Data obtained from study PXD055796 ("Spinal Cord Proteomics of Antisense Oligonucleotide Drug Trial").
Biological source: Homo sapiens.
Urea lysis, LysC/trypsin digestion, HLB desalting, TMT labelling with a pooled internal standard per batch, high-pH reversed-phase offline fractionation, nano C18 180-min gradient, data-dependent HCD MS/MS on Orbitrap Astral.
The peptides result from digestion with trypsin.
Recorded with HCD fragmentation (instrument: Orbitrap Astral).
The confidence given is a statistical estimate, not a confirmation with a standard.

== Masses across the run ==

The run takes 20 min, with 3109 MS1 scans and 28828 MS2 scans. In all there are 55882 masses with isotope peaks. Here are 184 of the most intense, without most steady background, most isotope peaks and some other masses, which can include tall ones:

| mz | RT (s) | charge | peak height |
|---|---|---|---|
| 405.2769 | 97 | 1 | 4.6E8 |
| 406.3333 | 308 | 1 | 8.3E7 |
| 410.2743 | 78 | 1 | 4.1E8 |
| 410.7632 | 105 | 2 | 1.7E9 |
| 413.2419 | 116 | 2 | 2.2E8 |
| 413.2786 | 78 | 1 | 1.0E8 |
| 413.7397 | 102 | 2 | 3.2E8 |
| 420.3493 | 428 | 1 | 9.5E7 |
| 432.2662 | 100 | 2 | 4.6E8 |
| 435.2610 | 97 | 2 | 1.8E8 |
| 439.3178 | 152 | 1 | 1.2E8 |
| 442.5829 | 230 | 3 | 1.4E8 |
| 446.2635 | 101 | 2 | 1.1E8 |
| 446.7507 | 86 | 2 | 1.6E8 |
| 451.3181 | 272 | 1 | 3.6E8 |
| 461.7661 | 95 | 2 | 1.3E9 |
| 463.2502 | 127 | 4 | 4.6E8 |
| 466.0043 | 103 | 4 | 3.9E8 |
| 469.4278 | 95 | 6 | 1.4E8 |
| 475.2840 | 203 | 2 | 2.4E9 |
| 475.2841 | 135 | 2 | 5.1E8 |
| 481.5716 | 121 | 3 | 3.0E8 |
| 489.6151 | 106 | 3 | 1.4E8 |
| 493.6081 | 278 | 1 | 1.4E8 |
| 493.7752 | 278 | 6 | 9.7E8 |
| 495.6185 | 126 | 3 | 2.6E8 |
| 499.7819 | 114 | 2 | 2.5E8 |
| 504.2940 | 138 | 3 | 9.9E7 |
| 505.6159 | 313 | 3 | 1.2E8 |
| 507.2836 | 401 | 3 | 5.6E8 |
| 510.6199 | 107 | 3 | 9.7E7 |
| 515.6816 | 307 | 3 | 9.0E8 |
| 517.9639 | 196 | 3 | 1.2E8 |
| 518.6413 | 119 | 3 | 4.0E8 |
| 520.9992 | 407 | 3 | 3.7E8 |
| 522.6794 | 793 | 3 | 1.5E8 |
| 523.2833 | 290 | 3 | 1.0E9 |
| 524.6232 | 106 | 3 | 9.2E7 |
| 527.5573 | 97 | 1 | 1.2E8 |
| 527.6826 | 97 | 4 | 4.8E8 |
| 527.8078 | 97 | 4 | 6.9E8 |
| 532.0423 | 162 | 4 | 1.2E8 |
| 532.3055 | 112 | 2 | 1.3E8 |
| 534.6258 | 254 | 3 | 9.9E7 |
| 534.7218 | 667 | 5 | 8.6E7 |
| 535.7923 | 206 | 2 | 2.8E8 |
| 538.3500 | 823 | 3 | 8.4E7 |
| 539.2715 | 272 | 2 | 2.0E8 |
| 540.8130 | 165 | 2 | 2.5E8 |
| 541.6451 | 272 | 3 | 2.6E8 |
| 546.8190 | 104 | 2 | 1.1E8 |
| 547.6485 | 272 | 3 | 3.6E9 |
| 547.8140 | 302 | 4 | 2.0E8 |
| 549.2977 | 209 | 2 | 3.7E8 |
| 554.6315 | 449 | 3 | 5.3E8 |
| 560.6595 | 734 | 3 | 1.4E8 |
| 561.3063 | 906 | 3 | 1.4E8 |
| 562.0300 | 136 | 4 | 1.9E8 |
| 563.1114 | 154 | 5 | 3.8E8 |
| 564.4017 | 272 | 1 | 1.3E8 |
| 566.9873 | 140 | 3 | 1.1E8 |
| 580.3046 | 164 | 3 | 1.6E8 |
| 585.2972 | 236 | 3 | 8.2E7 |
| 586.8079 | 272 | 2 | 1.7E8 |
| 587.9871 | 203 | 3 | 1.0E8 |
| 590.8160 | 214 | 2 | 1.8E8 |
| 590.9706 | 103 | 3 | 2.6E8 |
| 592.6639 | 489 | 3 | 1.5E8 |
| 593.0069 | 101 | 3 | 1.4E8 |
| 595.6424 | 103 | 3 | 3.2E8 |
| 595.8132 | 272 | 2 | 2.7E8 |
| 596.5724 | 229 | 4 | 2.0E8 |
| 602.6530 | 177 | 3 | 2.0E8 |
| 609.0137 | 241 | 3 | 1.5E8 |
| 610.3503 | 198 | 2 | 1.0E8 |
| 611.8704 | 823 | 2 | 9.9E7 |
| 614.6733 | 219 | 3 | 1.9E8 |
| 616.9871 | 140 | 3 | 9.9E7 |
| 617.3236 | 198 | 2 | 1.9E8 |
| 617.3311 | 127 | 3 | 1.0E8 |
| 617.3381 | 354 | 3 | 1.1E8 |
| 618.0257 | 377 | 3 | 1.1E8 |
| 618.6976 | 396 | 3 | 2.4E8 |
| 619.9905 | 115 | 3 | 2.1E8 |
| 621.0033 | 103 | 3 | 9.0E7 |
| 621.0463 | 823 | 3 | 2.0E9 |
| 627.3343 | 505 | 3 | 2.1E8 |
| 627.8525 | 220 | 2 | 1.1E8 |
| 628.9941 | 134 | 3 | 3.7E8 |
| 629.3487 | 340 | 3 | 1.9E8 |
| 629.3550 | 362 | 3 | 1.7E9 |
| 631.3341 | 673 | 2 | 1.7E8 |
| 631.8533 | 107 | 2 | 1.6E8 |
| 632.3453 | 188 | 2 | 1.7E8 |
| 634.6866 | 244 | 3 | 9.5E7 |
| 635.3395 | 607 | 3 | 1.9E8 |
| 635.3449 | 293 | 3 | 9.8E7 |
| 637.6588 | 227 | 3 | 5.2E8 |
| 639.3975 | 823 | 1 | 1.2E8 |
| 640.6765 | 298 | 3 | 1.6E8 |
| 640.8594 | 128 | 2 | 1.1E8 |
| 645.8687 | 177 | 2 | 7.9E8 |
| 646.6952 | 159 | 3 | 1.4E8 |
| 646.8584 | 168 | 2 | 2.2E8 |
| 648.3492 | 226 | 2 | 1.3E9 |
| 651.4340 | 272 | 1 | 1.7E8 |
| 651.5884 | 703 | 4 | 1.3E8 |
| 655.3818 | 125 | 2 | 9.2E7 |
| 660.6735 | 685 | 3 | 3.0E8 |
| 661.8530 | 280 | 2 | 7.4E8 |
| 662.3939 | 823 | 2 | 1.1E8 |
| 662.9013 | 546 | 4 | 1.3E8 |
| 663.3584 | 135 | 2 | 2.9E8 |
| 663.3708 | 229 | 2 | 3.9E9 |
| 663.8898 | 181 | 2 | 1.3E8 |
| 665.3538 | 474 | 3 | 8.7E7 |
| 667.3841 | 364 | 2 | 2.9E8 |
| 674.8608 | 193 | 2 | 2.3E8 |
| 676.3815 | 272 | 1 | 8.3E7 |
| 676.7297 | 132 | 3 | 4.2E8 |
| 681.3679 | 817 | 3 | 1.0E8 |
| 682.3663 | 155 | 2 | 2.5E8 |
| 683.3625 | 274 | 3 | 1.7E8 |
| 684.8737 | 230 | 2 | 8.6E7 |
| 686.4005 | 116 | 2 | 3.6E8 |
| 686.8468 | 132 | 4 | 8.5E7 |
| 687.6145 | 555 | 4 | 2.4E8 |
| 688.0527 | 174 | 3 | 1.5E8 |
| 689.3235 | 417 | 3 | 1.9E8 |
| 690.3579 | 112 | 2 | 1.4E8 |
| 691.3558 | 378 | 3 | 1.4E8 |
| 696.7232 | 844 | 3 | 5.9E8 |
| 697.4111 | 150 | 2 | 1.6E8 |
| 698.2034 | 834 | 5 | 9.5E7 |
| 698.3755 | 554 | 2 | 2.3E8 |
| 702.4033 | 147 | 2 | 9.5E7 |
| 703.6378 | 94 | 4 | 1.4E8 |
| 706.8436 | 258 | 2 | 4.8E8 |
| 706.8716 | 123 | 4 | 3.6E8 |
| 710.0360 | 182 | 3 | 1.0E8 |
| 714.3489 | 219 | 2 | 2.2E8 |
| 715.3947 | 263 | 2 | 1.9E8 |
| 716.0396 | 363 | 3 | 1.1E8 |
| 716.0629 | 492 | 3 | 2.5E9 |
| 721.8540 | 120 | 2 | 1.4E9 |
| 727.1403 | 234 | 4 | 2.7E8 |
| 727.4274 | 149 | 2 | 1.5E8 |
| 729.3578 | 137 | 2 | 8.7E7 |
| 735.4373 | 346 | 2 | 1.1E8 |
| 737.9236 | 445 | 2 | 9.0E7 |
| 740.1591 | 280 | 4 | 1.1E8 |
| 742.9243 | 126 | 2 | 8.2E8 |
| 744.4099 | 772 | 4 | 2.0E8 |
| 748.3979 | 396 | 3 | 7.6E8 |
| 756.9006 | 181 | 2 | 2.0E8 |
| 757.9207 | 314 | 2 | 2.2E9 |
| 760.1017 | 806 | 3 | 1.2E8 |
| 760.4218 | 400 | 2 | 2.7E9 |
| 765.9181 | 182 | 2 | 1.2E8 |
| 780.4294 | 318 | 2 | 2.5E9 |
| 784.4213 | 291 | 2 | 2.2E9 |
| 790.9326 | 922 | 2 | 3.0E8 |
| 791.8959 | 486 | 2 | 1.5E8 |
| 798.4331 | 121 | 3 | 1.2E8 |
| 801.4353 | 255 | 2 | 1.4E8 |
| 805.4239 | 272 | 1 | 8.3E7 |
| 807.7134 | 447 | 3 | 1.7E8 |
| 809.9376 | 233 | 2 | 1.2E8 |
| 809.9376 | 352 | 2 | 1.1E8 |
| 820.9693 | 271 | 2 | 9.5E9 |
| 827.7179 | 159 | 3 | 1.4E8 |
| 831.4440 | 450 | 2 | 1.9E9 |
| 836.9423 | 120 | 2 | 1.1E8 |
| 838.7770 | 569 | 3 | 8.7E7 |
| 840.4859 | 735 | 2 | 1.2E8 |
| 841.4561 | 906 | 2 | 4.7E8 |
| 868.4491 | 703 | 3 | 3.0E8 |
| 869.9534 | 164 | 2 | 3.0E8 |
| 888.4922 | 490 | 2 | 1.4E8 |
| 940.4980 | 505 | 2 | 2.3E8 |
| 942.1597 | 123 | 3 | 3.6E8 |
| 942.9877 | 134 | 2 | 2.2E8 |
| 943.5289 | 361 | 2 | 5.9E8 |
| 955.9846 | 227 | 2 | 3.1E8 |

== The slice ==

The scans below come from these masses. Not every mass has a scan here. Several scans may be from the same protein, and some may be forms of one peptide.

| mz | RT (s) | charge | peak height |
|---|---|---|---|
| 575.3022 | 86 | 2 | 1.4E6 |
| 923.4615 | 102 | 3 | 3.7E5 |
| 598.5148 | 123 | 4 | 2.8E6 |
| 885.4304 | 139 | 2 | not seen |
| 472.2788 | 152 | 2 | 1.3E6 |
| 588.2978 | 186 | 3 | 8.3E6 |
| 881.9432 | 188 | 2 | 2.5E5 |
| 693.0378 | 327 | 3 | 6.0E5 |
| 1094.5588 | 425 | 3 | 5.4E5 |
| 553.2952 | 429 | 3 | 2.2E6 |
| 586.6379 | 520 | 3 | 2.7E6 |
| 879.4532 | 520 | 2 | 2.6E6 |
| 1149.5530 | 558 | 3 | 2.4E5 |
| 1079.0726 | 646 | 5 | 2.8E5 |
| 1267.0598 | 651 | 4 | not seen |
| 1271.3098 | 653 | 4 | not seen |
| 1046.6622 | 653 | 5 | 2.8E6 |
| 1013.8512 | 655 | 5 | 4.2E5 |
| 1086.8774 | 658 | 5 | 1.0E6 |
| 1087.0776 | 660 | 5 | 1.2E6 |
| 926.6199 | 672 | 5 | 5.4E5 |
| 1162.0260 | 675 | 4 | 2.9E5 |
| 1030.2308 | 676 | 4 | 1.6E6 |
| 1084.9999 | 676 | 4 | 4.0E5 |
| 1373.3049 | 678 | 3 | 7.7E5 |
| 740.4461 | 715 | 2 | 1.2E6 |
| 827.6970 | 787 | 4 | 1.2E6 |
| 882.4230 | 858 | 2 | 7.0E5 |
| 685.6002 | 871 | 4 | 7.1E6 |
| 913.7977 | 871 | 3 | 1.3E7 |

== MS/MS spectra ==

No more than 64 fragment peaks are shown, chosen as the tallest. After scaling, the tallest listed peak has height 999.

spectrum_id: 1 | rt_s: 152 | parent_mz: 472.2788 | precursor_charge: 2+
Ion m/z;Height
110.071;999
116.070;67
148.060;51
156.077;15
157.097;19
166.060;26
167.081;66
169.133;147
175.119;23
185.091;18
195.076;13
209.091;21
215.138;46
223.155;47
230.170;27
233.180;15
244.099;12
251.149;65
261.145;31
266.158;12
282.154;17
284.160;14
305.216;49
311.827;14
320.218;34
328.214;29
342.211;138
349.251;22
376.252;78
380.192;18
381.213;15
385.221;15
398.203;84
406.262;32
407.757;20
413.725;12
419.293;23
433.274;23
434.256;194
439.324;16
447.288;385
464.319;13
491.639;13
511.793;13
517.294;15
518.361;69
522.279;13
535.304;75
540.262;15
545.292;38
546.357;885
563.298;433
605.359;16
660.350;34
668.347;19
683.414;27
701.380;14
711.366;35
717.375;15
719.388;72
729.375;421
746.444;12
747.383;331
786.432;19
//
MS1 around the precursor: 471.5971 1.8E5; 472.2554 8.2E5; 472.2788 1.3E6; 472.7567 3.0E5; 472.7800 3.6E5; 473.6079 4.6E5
Leading candidate: (+304.21)-LGAAPNP
Est. probability: 50%
From: Isoform 2 of Serine/threonine-protein kinase WNK4 (WNK4, Q96J92-2), if the peptide is right
Annotation:
546.357,b3
398.203,y4
518.361,a3
116.070,y1
305.216,tag ion
380.192,y4-18

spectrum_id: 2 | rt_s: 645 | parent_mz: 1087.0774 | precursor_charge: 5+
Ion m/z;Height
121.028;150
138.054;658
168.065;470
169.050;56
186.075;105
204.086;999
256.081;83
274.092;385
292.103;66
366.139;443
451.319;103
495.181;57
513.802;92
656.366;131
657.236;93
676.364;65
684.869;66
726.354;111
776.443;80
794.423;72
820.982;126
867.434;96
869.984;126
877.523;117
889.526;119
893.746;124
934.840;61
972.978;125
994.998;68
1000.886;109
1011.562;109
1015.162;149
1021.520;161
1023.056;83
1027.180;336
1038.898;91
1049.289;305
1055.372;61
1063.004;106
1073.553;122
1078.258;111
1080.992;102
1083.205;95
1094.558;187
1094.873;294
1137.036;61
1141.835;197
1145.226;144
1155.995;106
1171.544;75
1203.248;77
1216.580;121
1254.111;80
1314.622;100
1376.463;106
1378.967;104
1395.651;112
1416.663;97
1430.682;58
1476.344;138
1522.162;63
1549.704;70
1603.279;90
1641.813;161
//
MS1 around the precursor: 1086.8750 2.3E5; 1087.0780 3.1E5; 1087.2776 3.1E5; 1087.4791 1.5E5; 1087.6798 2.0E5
Leading candidate: no reliable match

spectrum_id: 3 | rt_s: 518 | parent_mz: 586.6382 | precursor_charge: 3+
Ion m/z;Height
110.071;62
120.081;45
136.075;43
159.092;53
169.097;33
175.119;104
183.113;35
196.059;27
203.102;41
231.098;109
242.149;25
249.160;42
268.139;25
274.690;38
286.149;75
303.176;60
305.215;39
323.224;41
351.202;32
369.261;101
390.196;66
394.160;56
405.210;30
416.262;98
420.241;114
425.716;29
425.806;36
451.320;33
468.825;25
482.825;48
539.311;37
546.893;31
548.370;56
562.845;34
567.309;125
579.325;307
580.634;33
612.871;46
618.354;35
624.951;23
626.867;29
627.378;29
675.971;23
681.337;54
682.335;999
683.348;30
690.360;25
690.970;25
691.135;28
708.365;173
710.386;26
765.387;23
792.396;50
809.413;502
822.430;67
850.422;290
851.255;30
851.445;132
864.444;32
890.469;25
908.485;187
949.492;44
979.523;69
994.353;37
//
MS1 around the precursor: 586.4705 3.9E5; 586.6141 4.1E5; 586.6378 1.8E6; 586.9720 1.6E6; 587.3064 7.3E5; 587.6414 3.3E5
Leading candidate: (+304.21)-DFDPAVTEYIQR
Est. probability: 99%
From: Fructose-1,6-bisphosphatase 1 (FBP1, P09467)
Annotation:
682.335,b3
809.413,y6
579.325,y4
850.422,b5
908.485,y7
708.365,y5
567.309,b2
420.241,b1
231.098,internal TE
175.119,y1
416.262,y3
286.149,y2-17
979.523,y8
822.430,a5
303.176,y2
394.160,internal TEY
792.396,y6-17
120.081,imm F
949.492,b6
136.075,imm Y
203.102,internal TE-28
305.215,tag ion
539.311,a2
580.634,p-18^3
169.097,internal PA
405.210,y6^2
690.360,y5-18
890.469,y7-18
242.149,internal IQ

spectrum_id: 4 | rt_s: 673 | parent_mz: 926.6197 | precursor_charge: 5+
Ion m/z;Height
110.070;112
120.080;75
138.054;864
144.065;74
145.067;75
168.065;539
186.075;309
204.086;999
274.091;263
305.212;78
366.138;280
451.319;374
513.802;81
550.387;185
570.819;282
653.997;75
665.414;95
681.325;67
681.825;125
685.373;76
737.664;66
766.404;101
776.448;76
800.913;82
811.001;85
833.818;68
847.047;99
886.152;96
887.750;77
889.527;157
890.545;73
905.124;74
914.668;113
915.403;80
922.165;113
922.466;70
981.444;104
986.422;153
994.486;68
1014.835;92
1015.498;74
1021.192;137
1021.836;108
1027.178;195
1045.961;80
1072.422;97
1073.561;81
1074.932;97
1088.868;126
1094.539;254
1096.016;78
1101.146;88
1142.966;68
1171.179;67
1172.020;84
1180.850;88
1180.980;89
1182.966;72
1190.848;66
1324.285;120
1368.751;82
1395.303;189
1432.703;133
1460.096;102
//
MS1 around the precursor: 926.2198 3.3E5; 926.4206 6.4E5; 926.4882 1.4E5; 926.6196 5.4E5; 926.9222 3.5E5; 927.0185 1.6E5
Leading candidate: (+304.21)-DGSIVIHNLDYSDNGTFTC(+57.02)DVK(+304.21) plus an N-glycan near 1550 Da; its composition is open, taking the precursor as the M+1 isotope peak
Est. probability: 90%
From: Myelin protein P0 (MPZ, P25189)
Annotation:
204.086,oxonium HexNAc
138.054,oxonium HexNAc fragment
168.065,oxonium HexNAc-2H2O
451.319,y1
186.075,oxonium HexNAc-H2O
570.819,b8^2
366.138,oxonium HexHexNAc
1094.539,Y1^3
550.387,y2
889.527,b6
1324.285,Y5^3
110.070,imm H
766.404,b11^2
665.414,y3
1368.751,b10
800.913,b12-18^2
1073.561,y6
513.802,b7^2
305.212,tag ion
776.448,b5
120.080,imm F
144.065,oxonium HexNAc fragment
994.486,b16-18^2

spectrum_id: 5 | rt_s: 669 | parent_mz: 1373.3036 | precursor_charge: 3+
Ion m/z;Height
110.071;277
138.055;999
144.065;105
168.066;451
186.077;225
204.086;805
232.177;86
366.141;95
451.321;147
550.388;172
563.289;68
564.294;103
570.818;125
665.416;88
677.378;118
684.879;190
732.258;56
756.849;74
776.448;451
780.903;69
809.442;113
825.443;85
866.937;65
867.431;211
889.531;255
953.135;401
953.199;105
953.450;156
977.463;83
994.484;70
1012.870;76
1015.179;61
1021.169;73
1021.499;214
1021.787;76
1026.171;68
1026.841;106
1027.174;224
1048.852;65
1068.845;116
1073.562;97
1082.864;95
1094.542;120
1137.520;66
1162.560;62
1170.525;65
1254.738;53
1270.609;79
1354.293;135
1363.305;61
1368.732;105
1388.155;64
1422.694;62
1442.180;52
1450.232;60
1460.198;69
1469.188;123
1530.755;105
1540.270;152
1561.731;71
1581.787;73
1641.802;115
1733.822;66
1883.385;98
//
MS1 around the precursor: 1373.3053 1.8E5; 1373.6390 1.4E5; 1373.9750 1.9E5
Leading candidate: (+304.21)-DGSIVIHNLDYSDNGTFTC(+57.02)DVK(+304.21) with an N-glycan of about 1038 Da, composition not settled, taking the precursor as the M+1 isotope peak
Est. probability: 90%
From: Myelin protein P0 (MPZ, P25189)
Annotation:
138.055,oxonium HexNAc fragment
204.086,oxonium HexNAc
168.066,oxonium HexNAc-2H2O
776.448,b5
110.071,imm H
889.531,b6
186.077,oxonium HexNAc-H2O
1027.174,Y0^3 M+1
867.431,b13^2
684.879,b10^2
550.388,y2
451.321,y1
570.818,b8^2
1094.542,Y1^3
677.378,b4
1026.841,Y0^3
1368.732,b10
144.065,oxonium HexNAc fragment
564.294,b3
1073.562,y6
366.141,oxonium HexHexNAc
665.416,y3
825.443,y4
994.484,b16-18^2

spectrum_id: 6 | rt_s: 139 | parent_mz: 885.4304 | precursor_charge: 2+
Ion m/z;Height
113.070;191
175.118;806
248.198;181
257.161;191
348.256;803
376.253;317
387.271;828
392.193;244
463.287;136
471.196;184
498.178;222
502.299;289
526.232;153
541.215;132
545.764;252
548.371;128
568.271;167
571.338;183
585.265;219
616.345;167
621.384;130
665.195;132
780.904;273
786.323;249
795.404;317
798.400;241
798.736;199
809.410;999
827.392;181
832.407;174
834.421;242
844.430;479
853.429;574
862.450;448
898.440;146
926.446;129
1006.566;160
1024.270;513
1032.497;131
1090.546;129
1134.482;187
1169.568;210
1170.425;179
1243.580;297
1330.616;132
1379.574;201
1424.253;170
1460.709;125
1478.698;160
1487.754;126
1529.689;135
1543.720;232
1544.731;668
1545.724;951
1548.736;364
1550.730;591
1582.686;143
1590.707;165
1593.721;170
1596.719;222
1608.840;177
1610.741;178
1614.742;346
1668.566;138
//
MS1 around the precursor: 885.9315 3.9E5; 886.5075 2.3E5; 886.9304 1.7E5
Leading candidate: (+304.21)-ASNAM(+15.99)MNNNDLVR
Est. probability: 98%
From: Tropomodulin-1 (TMOD1, P28289)
Annotation:
387.271,y3
175.118,y1
348.256,a1
844.430,y7
862.450,b6-64
795.404,b5
376.253,b1
502.299,y4
257.161,y2-17
827.392,y7-17
616.345,y5
1478.698,b11-18
463.287,b2
1330.616,y12-64
926.446,b6

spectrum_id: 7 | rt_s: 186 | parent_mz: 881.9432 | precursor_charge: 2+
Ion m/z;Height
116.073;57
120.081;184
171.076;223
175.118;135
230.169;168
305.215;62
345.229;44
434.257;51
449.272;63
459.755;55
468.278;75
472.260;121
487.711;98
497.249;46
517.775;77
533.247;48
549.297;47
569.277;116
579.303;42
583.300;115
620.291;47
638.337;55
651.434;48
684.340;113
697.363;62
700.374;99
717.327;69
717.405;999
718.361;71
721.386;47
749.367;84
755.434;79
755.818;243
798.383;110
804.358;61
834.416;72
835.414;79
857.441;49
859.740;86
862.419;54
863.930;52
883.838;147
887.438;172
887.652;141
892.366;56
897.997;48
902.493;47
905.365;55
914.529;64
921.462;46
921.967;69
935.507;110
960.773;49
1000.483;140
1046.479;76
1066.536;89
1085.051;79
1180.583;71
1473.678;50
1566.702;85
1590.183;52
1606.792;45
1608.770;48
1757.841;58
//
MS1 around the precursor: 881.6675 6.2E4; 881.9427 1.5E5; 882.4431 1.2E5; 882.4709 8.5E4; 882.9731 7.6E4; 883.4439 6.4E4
Leading candidate: (+304.21)-YDNHPDPAFGVAR
Est. probability: 99%
From: Tripartite motif-containing protein 67 (TRIM67, Q6ZTA4) (or a close relative)
Annotation:
717.405,y7
120.081,imm F
175.118,y1
583.300,b2
700.374,y7-17
1066.536,y10
1046.479,b6
468.278,b1
834.416,b4
1180.583,y11
305.215,tag ion
345.229,y3

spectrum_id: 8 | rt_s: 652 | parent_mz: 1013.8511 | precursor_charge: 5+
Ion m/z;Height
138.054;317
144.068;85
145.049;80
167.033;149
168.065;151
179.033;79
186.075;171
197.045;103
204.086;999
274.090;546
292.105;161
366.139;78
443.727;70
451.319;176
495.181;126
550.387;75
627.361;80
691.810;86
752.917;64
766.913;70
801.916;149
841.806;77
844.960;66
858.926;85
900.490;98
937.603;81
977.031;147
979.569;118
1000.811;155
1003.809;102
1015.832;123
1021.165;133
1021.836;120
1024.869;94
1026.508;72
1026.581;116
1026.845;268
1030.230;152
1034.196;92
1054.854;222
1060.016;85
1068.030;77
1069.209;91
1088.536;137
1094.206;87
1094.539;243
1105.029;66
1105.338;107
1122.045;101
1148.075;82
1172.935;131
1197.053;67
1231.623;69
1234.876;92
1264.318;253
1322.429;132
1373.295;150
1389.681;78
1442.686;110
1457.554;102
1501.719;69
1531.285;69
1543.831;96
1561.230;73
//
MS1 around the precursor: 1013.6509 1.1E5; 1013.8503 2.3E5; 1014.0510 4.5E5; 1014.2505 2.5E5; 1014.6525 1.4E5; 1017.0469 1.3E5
Leading candidate: (+304.21)-DGSIVIHNLDYSDNGTFTC(+57.02)DVK(+304.21) carrying about 1986 Da of N-glycan of unsettled composition, taking the precursor as the M+1 isotope peak
Est. probability: 90%
From: Myelin protein P0 (MPZ, P25189)
Annotation:
204.086,oxonium HexNAc
274.090,oxonium NeuAc-H2O
138.054,oxonium HexNAc fragment
1026.845,Y0^3
1094.539,Y1^3
451.319,y1
186.075,oxonium HexNAc-H2O
292.105,oxonium NeuAc
168.065,oxonium HexNAc-2H2O
1026.581,b7
1442.686,y10-18
858.926,b13-17^2
627.361,b9^2
366.139,oxonium HexHexNAc
550.387,y2
1231.623,y8

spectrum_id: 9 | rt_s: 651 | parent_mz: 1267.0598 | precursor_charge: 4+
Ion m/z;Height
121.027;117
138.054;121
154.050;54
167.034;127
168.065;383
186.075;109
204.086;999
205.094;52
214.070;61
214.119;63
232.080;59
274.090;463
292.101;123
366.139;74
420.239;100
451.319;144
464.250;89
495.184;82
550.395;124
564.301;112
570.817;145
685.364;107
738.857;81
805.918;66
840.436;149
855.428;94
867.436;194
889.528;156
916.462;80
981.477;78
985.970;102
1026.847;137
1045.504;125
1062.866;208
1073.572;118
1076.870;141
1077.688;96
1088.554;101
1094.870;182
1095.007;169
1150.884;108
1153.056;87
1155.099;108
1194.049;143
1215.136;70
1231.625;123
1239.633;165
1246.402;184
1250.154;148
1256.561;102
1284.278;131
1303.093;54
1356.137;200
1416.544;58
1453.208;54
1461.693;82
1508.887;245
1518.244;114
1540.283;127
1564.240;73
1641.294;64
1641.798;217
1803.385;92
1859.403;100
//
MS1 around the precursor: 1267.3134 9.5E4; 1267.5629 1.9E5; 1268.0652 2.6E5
Leading candidate: (+304.21)-DGSIVIHNLDYSDNGTFTC(+57.02)DVK(+304.21), glycosylated (about 1986 Da of glycan, composition uncertain), taking the precursor as the M+1 isotope peak
Est. probability: 90%
From: Myelin protein P0 (MPZ, P25189)
Annotation:
204.086,oxonium HexNAc
274.090,oxonium NeuAc-H2O
168.065,oxonium HexNAc-2H2O
1641.798,Y1^2 M+1
867.436,b13^2
889.528,b6
570.817,b8^2
451.319,y1
1026.847,Y0^3
550.395,y2
1231.625,y8
292.101,oxonium NeuAc
138.054,oxonium HexNAc fragment
1073.572,y6
564.301,b3
186.075,oxonium HexNAc-H2O
1256.561,b20-17^2
420.239,b1
366.139,oxonium HexHexNAc
1641.294,Y1^2

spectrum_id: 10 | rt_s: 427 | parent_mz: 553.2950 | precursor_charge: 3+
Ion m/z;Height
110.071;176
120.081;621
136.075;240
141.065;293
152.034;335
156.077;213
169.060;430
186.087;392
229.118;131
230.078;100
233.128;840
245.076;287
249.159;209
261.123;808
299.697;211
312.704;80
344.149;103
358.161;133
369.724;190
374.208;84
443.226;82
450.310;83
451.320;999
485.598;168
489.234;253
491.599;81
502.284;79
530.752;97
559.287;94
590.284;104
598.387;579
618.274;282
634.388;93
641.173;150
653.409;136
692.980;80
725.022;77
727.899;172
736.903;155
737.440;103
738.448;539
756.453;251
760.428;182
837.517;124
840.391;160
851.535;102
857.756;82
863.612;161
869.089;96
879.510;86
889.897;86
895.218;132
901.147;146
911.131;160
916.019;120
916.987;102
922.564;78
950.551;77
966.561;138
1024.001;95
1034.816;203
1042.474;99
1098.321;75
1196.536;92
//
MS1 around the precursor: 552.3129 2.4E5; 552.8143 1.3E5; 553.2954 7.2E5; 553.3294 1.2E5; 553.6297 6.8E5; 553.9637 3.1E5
Leading candidate: GQPYIDEVGTFK(+304.21)
Est. probability: 70%
From: Myelin protein P0 (MPZ, P25189), if the peptide is right
Annotation:
451.320,y1
120.081,imm F
598.387,y2
738.448,y4-18
169.060,b2-17
186.087,b2
618.274,internal PYIDE
489.234,internal PYID
756.453,y4
136.075,imm Y
299.697,y2^2
369.724,y4-18^2
727.899,y10-18^2
736.903,y10^2
966.561,y6-18
358.161,internal IDE
837.517,y5-18
1042.474,b10-18
559.287,b5
374.208,internal PYI
491.599,y10^3

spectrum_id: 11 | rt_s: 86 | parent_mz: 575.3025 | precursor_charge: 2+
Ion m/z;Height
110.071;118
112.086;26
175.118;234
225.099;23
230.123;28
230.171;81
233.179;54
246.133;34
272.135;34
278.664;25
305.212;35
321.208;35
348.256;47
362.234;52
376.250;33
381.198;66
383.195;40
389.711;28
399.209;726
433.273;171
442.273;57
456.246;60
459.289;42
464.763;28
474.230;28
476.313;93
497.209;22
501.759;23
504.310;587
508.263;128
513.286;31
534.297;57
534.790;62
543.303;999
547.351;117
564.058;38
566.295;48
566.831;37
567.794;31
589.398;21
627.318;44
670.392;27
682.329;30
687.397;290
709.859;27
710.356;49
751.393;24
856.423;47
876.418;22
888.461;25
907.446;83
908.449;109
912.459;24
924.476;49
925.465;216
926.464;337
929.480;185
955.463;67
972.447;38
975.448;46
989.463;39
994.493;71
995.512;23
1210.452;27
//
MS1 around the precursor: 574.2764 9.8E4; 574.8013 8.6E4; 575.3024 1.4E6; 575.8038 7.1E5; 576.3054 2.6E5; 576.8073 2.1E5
Leading candidate: (+304.21)-AM(+15.99)LDHSR
Est. probability: 98%
From: Myelin protein P0 (MPZ, P25189)
Annotation:
543.303,p-64^2
399.209,y3
687.397,b4-64
175.118,y1
110.071,imm H
381.198,y3-18
710.356,y6-64
566.295,p-18^2
348.256,a1
627.318,y5
459.289,b2-64
305.212,tag ion
376.250,b1
112.086,imm R-17
888.461,b5
751.393,b4
497.209,y4-17

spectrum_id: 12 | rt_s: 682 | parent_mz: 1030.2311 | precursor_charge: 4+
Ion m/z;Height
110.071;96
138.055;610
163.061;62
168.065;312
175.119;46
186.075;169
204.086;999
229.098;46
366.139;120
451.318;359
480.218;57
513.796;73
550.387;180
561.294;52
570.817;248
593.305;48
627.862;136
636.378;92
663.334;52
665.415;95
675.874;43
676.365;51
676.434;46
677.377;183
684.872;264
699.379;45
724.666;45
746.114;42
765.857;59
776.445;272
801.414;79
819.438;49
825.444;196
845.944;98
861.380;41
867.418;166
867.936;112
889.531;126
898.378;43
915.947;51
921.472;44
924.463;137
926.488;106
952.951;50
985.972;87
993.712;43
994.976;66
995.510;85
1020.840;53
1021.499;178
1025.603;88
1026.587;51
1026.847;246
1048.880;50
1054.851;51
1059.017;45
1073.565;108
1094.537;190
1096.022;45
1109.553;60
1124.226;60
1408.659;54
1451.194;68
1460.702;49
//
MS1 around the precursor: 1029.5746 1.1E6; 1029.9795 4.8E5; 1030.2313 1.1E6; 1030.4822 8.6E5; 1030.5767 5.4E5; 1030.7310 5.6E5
Leading candidate: (+304.21)-DGSIVIHNLDYSDNGTFTC(+57.02)DVK(+304.21) plus an N-glycan near 1038 Da; its composition is open, taking the precursor as the M+1 isotope peak
Est. probability: 90%
From: Myelin protein P0 (MPZ, P25189)
Annotation:
204.086,oxonium HexNAc
138.055,oxonium HexNAc fragment
451.318,y1
168.065,oxonium HexNAc-2H2O
776.445,b5
684.872,b10^2
570.817,b8^2
1026.847,Y0^3
825.444,y4
1094.537,Y1^3
677.377,b4
550.387,y2
186.075,oxonium HexNAc-H2O
924.463,b14^2
889.531,b6
366.139,oxonium HexHexNAc
1073.565,y6
926.488,y5
110.071,imm H
665.415,y3
801.414,b12-17^2
513.796,b7^2
994.976,b16-17^2
765.857,y11-17^2
480.218,internal HNLD
915.947,b14-17^2
1026.587,b7
676.365,b10-17^2
1460.702,y10
675.874,b10-18^2

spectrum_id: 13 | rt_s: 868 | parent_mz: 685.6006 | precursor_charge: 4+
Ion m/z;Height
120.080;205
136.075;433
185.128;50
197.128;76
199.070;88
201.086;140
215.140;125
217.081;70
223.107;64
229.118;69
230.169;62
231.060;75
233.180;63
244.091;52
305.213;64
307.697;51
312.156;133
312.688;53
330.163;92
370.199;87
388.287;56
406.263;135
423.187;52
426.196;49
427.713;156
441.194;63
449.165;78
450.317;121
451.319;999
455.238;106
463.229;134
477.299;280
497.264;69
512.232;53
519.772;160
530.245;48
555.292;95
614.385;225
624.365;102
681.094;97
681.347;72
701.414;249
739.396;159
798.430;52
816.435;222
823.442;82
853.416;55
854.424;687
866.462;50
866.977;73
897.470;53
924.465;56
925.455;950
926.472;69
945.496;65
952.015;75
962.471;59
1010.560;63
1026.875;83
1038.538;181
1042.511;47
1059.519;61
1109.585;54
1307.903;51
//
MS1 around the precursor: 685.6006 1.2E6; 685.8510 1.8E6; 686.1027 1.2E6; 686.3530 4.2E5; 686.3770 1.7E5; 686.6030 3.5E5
Leading candidate: (+304.21)-TAFDDAIAELDTLNEDSYK(+304.21)
Est. probability: 99%
From: 14-3-3 protein gamma (YWHAG, P61981)
Annotation:
451.319,y1
925.455,b6
854.424,b5
136.075,imm Y
477.299,b2
701.414,y3
614.385,y2
816.435,y4
120.080,imm F
1038.538,b7
739.396,b4
201.086,internal AE
406.263,b1
312.156,internal LDT-18
215.140,internal TL
624.365,b3
681.094,p-18^4
330.163,internal LDT
199.070,internal DT-18
449.165,internal AFDD
197.128,internal TL-18
231.060,internal DD
681.347,p-17^4
217.081,internal DT
229.118,internal LD
945.496,y5
305.213,tag ion
1059.519,y6
1109.585,b8
897.470,a6
798.430,y4-18
244.091,internal NE
307.697,y2^2
185.128,internal AI
1042.511,y6-17

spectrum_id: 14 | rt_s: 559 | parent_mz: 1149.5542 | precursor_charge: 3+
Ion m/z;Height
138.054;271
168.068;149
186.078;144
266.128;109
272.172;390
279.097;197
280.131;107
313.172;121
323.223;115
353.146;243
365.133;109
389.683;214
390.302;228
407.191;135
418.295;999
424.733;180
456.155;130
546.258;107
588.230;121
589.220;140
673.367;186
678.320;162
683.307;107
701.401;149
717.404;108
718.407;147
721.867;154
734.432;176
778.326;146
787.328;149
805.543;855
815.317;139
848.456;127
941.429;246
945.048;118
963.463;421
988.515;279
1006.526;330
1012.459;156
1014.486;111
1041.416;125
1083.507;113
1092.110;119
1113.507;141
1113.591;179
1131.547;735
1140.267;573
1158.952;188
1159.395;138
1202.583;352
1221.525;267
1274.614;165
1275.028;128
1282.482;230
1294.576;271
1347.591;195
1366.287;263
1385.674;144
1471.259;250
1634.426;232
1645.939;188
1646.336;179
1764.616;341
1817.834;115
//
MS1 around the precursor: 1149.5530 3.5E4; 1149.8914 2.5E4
Leading candidate: (+304.21)-IPSDMASPEPEGSQNSLQAAPATTSSWEPR selected as M+1
Est. probability: 90%
From: Membrane-associated phosphatidylinositol transfer protein 1 (PITPNM1, O00562)
Annotation:
418.295,b1
1131.547,y10
963.463,y8
272.172,y2
1202.583,y11
1006.526,b7
988.515,b7-18
390.302,a1
718.407,b4 M+1
848.456,b5
717.404,b4

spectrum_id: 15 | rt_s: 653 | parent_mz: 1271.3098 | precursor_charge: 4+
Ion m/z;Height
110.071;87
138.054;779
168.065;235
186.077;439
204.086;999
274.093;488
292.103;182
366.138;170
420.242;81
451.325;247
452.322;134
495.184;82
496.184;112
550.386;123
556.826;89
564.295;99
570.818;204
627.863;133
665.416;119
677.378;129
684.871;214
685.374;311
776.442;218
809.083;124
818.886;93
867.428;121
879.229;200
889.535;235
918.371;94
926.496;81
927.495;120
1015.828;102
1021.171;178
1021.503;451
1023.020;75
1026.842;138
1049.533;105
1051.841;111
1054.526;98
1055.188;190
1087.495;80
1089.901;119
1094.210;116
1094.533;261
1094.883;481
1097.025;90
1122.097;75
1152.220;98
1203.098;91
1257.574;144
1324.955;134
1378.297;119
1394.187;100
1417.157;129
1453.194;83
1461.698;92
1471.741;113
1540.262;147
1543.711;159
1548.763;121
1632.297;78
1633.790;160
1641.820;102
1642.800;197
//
Leading candidate: (+304.21)-DGSIVIHNLDYSDN(+2001.69)GTFTC(+57.02)DVK(+304.21) selected as M+2
Est. probability: 90%
From: Myelin protein P0 (MPZ, P25189)
Annotation:
204.086,oxonium HexNAc
138.054,oxonium HexNAc fragment
274.093,oxonium NeuAc-H2O
186.077,oxonium HexNAc-H2O
685.374,b10^2 M+1
1094.533,Y1^3
451.325,y1
168.065,oxonium HexNAc-2H2O
889.535,b6
776.442,b5
684.871,b10^2
570.818,b8^2
292.103,oxonium NeuAc
366.138,oxonium HexHexNAc
1026.842,Y0^3
677.378,b4
550.386,y2
867.428,b13^2
927.495,y5 M+1
665.416,y3
564.295,b3
110.071,imm H
926.496,y5
420.242,b1

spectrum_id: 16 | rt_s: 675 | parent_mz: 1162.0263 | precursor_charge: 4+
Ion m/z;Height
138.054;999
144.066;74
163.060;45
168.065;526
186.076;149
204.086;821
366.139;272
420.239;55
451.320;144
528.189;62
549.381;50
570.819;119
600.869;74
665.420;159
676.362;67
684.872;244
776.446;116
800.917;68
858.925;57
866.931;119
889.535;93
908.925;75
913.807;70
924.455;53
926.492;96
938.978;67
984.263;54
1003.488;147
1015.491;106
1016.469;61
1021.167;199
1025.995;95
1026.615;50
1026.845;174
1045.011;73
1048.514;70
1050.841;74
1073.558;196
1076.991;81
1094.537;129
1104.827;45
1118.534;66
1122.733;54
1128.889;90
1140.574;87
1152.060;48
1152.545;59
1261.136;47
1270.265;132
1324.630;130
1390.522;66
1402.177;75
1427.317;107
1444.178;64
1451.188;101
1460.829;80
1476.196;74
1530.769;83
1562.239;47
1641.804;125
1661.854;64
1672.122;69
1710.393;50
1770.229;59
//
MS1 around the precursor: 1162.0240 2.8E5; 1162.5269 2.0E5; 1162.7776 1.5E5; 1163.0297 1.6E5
Leading candidate: (+304.21)-DGSIVIHNLDYSDNGTFTC(+57.02)DVK(+304.21) carrying about 1566 Da of N-glycan of unsettled composition, taking the precursor as the M+1 isotope peak
Est. probability: 90%
From: Myelin protein P0 (MPZ, P25189)
Annotation:
138.054,oxonium HexNAc fragment
204.086,oxonium HexNAc
168.065,oxonium HexNAc-2H2O
366.139,oxonium HexHexNAc
684.872,b10^2
1073.558,y6
1026.845,Y0^3
665.420,y3
186.076,oxonium HexNAc-H2O
1003.488,b16^2
451.320,y1
1270.265,Y4^3
1094.537,Y1^3
570.819,b8^2
776.446,b5
926.492,y5
889.535,b6
144.066,oxonium HexNAc fragment
800.917,b12-18^2
676.362,b10-17^2
1118.534,b18-18^2
528.189,oxonium Hex2HexNAc
858.925,b13-17^2
420.239,b1
924.455,b14^2
1152.060,y17^2

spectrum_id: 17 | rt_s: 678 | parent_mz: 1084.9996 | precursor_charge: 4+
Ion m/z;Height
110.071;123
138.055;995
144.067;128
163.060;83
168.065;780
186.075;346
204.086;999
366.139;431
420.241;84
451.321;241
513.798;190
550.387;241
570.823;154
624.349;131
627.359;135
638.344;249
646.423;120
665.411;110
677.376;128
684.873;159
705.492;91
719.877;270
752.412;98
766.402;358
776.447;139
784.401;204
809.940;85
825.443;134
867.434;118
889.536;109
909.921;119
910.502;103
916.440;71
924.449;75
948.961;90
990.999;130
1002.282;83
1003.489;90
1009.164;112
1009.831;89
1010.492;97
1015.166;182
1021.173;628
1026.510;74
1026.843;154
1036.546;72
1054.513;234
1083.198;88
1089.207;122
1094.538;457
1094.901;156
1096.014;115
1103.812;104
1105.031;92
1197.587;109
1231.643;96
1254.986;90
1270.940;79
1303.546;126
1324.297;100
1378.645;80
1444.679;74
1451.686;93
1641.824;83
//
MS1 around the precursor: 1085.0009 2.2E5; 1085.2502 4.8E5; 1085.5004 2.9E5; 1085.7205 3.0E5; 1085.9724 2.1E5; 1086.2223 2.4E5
Leading candidate: (+304.21)-DGSIVIHNLDYSDN(+1257.45)GTFTC(+57.02)DVK(+304.21) selected as M+1
Est. probability: 90%
From: Myelin protein P0 (MPZ, P25189)
Annotation:
204.086,oxonium HexNAc
138.055,oxonium HexNAc fragment
168.065,oxonium HexNAc-2H2O
1094.538,Y1^3
366.139,oxonium HexHexNAc
766.402,b11^2
186.075,oxonium HexNAc-H2O
550.387,y2
451.321,y1
513.798,b7^2
684.873,b10^2
570.823,b8^2
1026.843,Y0^3
776.447,b5
627.359,b9^2
825.443,y4
677.376,b4
144.067,oxonium HexNAc fragment
110.071,imm H
867.434,b13^2
665.411,y3
889.536,b6
1324.297,Y5^3
1231.643,y8
1003.489,b16^2
420.241,b1
924.449,b14^2

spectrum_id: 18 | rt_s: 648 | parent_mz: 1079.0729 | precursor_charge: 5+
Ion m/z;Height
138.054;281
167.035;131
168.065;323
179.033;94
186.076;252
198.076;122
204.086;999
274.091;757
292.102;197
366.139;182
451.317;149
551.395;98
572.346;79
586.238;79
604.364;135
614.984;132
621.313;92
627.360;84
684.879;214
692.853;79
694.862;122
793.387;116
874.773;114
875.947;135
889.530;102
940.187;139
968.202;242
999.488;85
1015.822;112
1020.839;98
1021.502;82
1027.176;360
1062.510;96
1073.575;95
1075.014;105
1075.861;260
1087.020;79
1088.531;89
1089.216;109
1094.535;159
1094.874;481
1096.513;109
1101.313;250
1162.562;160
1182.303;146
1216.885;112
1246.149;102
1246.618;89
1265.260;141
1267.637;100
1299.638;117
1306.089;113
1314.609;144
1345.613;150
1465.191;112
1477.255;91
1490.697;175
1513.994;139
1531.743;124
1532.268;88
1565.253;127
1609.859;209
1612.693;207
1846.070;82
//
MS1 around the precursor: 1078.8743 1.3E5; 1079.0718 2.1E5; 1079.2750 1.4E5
Leading candidate: no reliable match

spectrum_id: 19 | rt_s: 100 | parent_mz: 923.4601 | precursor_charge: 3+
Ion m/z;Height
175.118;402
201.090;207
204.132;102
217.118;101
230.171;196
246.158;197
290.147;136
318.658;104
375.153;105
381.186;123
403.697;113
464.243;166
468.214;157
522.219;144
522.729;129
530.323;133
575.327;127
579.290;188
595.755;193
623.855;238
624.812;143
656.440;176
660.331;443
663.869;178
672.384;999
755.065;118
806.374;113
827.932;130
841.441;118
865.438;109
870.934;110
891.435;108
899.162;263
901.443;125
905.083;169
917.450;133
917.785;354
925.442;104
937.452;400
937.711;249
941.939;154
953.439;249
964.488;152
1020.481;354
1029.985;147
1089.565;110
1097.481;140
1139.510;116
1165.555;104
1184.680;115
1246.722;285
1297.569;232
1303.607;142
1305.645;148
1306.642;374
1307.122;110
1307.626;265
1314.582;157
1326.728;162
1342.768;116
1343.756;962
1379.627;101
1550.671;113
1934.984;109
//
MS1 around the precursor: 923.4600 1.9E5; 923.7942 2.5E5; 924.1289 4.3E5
Leading candidate: (+304.21)-C(+57.02)NTGSEGSEAQPPGK(+304.21)PSTEAR
Est. probability: 99%
From: Membrane-associated phosphatidylinositol transfer protein 1 (PITPNM1, O00562)
Annotation:
672.384,y10^2
1343.756,y10
660.331,y6
175.118,y1
917.785,p-17^3
1246.722,y9
953.439,b6
623.855,y9^2
1297.569,b10
246.158,y2
579.290,b2
663.869,y10-17^2
1326.728,y10-17
964.488,y16-17^2
1097.481,b8
917.450,p-18^3
827.932,y13-17^2
575.327,y8^2
806.374,b5-18
375.153,internal TGSE
925.442,a6

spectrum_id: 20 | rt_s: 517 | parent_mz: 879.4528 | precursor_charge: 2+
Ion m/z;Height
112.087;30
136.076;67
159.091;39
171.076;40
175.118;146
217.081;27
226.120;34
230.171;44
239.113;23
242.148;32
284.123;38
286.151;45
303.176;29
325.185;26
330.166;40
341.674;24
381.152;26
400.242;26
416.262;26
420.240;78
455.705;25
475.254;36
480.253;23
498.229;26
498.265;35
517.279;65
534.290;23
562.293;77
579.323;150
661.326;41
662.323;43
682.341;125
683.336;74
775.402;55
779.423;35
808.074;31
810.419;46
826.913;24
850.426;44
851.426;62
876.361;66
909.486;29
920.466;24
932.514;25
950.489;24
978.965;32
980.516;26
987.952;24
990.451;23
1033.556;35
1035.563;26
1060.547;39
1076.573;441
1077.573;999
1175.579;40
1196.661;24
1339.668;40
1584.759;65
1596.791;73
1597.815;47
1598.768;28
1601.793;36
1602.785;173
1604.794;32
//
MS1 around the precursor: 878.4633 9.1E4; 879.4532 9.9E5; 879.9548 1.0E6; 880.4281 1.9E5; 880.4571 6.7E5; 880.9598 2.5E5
Same neutral mass as scan 3, in a different charge state and at about the same time. Recurring here: scan 3's b1, b3, b5, y1, y2, y3 and y4.
Leading candidate: (+304.21)-DFDPAVTEYIQR
Est. probability: 99%
From: Fructose-1,6-bisphosphatase 1 (FBP1, P09467)
Annotation:
1076.573,y9
579.323,y4
175.118,y1
682.341,b3
420.240,b1
562.293,y4-17
136.076,imm Y
286.151,y2-17
850.426,b5
661.326,y11-17^2
330.166,internal VTE
284.123,internal DPA
112.087,imm R-17
303.176,y2
416.262,y3

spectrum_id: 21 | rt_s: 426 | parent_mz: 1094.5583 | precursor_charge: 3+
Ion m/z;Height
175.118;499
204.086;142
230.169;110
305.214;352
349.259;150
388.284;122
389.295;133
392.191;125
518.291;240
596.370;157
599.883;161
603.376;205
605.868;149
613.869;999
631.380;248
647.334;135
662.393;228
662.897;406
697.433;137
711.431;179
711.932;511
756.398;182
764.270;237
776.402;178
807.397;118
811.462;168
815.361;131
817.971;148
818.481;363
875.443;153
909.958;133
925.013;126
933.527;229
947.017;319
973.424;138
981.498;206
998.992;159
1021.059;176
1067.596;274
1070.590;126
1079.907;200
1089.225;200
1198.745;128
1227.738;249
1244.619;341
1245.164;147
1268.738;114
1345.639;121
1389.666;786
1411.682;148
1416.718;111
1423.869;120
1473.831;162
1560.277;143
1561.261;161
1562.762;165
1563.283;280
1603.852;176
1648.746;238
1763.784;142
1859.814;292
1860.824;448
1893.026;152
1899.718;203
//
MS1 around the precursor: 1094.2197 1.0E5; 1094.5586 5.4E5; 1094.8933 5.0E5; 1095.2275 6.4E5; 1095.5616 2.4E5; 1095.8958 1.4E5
Leading candidate: (+304.21)-PTQYK(+304.21)PVPDEEPNSTDVEETLER
Est. probability: 99%
From: Tropomodulin-1 (TMOD1, P28289)
Annotation:
613.869,b5^2
1389.666,y12
711.932,b7^2
175.118,y1
1860.824,y16 M+1
305.214,tag ion
1244.619,y19^2
947.017,b11^2
1859.814,y16
631.380,b3
518.291,y4
662.393,b6^2
603.376,a3
875.443,y7
1893.026,b11
817.971,b9^2
647.334,y5
815.361,y14-18^2

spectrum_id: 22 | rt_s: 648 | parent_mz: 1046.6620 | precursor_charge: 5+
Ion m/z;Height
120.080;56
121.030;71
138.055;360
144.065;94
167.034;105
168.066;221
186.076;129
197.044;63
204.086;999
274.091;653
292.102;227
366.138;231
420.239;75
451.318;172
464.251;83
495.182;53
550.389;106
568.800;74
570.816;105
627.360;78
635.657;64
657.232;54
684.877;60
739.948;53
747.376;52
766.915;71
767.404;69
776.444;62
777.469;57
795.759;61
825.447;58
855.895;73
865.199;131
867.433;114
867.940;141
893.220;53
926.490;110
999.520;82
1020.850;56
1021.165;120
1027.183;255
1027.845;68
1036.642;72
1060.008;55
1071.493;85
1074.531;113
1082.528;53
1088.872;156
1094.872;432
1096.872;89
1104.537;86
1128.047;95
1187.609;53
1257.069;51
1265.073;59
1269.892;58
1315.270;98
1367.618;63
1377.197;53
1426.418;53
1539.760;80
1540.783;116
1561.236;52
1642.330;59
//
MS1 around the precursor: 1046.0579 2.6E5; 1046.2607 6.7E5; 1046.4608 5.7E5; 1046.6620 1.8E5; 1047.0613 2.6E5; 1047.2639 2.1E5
Leading candidate: no peptide assigned

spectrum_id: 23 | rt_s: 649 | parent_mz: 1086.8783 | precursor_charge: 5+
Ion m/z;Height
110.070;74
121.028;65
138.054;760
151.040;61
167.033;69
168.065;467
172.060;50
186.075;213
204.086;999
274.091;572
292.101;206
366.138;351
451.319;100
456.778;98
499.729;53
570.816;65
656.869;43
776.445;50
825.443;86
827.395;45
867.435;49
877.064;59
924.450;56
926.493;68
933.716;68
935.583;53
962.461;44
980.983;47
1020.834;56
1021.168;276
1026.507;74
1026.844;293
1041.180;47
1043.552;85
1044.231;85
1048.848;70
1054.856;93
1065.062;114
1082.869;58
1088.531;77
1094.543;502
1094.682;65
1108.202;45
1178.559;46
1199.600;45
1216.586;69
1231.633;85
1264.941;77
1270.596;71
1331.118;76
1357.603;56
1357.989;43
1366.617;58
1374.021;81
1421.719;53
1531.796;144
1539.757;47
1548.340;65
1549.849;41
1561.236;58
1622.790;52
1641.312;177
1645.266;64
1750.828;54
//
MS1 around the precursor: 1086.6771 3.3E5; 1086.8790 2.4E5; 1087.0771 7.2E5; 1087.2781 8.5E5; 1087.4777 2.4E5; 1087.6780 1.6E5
Leading candidate: (+304.21)-DGSIVIHNLDYSDNGTFTC(+57.02)DVK(+304.21), glycosylated (about 2352 Da of glycan, composition uncertain)
Est. probability: 90%
From: Myelin protein P0 (MPZ, P25189)
Annotation:
204.086,oxonium HexNAc
138.054,oxonium HexNAc fragment
274.091,oxonium NeuAc-H2O
1094.543,Y1^3
168.065,oxonium HexNAc-2H2O
366.138,oxonium HexHexNAc
1026.844,Y0^3
186.075,oxonium HexNAc-H2O
292.101,oxonium NeuAc
1641.312,Y1^2
1531.796,b11
451.319,y1
825.443,y4
1231.633,y8
110.070,imm H
926.493,y5
570.816,b8^2
924.450,b14^2
776.445,b5
867.435,b13^2
1539.757,Y0^2

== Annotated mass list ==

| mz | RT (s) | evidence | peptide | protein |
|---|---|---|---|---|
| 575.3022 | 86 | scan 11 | (+304.21)-AM(+15.99)LDHSR | MPZ |
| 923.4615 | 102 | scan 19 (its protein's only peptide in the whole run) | (+304.21)-C(+57.02)NTGSEGSEAQPPGK(+304.21)PSTEAR | PITPNM1 (rests on one peptide) |
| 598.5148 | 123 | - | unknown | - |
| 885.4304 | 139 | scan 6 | (+304.21)-ASNAM(+15.99)MNNNDLVR | TMOD1 |
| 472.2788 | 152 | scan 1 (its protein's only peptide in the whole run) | (+304.21)-LGAAPNP (uncertain) | WNK4, if the peptide is right (rests on one peptide) |
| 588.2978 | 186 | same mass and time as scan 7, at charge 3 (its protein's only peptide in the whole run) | (+304.21)-YDNHPDPAFGVAR | TRIM67 (or a close relative) (rests on one peptide) |
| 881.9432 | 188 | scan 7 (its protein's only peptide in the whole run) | (+304.21)-YDNHPDPAFGVAR | TRIM67 (or a close relative) (rests on one peptide) |
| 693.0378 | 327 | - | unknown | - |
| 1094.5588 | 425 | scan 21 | (+304.21)-PTQYK(+304.21)PVPDEEPNSTDVEETLER | TMOD1 |
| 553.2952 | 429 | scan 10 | GQPYIDEVGTFK(+304.21) (uncertain) | MPZ, if the peptide is right |
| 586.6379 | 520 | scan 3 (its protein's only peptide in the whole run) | (+304.21)-DFDPAVTEYIQR | FBP1 (rests on one peptide) |
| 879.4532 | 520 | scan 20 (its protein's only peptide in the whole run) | (+304.21)-DFDPAVTEYIQR | FBP1 (rests on one peptide) |
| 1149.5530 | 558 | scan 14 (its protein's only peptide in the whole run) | (+304.21)-IPSDMASPEPEGSQNSLQAAPATTSSWEPR selected as M+1 | PITPNM1 (rests on one peptide) |
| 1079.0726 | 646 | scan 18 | unknown | - |
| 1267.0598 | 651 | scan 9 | (+304.21)-DGSIVIHNLDYSDNGTFTC(+57.02)DVK(+304.21), glycosylated (about 1986 Da of glycan, composition uncertain), taking the precursor as the M+1 isotope peak | MPZ |
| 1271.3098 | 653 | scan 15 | (+304.21)-DGSIVIHNLDYSDN(+2001.69)GTFTC(+57.02)DVK(+304.21) selected as M+2 | MPZ |
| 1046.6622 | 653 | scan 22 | unknown | - |
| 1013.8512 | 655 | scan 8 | (+304.21)-DGSIVIHNLDYSDNGTFTC(+57.02)DVK(+304.21) carrying about 1986 Da of N-glycan of unsettled composition, taking the precursor as the M+1 isotope peak | MPZ |
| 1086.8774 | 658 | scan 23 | (+304.21)-DGSIVIHNLDYSDNGTFTC(+57.02)DVK(+304.21), glycosylated (about 2352 Da of glycan, composition uncertain) | MPZ |
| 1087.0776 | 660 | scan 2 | unknown | - |
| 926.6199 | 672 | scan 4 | (+304.21)-DGSIVIHNLDYSDNGTFTC(+57.02)DVK(+304.21) with an N-glycan of about 1550 Da, composition not settled, taking the precursor as the M+1 isotope peak | MPZ |
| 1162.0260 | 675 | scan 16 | (+304.21)-DGSIVIHNLDYSDNGTFTC(+57.02)DVK(+304.21) carrying about 1566 Da of N-glycan of unsettled composition, taking the precursor as the M+1 isotope peak | MPZ |
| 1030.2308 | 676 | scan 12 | (+304.21)-DGSIVIHNLDYSDNGTFTC(+57.02)DVK(+304.21) plus an N-glycan near 1038 Da; its composition is open, taking the precursor as the M+1 isotope peak | MPZ |
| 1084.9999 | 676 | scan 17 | (+304.21)-DGSIVIHNLDYSDN(+1257.45)GTFTC(+57.02)DVK(+304.21) selected as M+1 | MPZ |
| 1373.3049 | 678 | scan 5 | (+304.21)-DGSIVIHNLDYSDNGTFTC(+57.02)DVK(+304.21) carrying about 1038 Da of N-glycan of unsettled composition, taking the precursor as the M+1 isotope peak | MPZ |
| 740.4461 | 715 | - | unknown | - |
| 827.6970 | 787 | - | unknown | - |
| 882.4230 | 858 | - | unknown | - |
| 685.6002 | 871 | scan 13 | (+304.21)-TAFDDAIAELDTLNEDSYK(+304.21) | YWHAG |
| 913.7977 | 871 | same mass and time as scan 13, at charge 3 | (+304.21)-TAFDDAIAELDTLNEDSYK(+304.21) | YWHAG |

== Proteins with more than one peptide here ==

- Scans 4, 5, 8, 9, 11, 12, 15, 16, 17 and 23: 2 peptides of Myelin protein P0 (MPZ, P25189). These scans cover residues 109-130 and 221-227 of its 248 residues. Scan 10 may belong here too.
- Scans 6 and 21: 2 peptides of Tropomodulin-1 (TMOD1, P28289). These scans cover residues 167-189 and 328-340 of its 359 residues.
- Scans 14 and 19: 2 peptides of Membrane-associated phosphatidylinositol transfer protein 1 (PITPNM1, O00562). These scans cover residues 259-279 and 632-661 of its 1244 residues.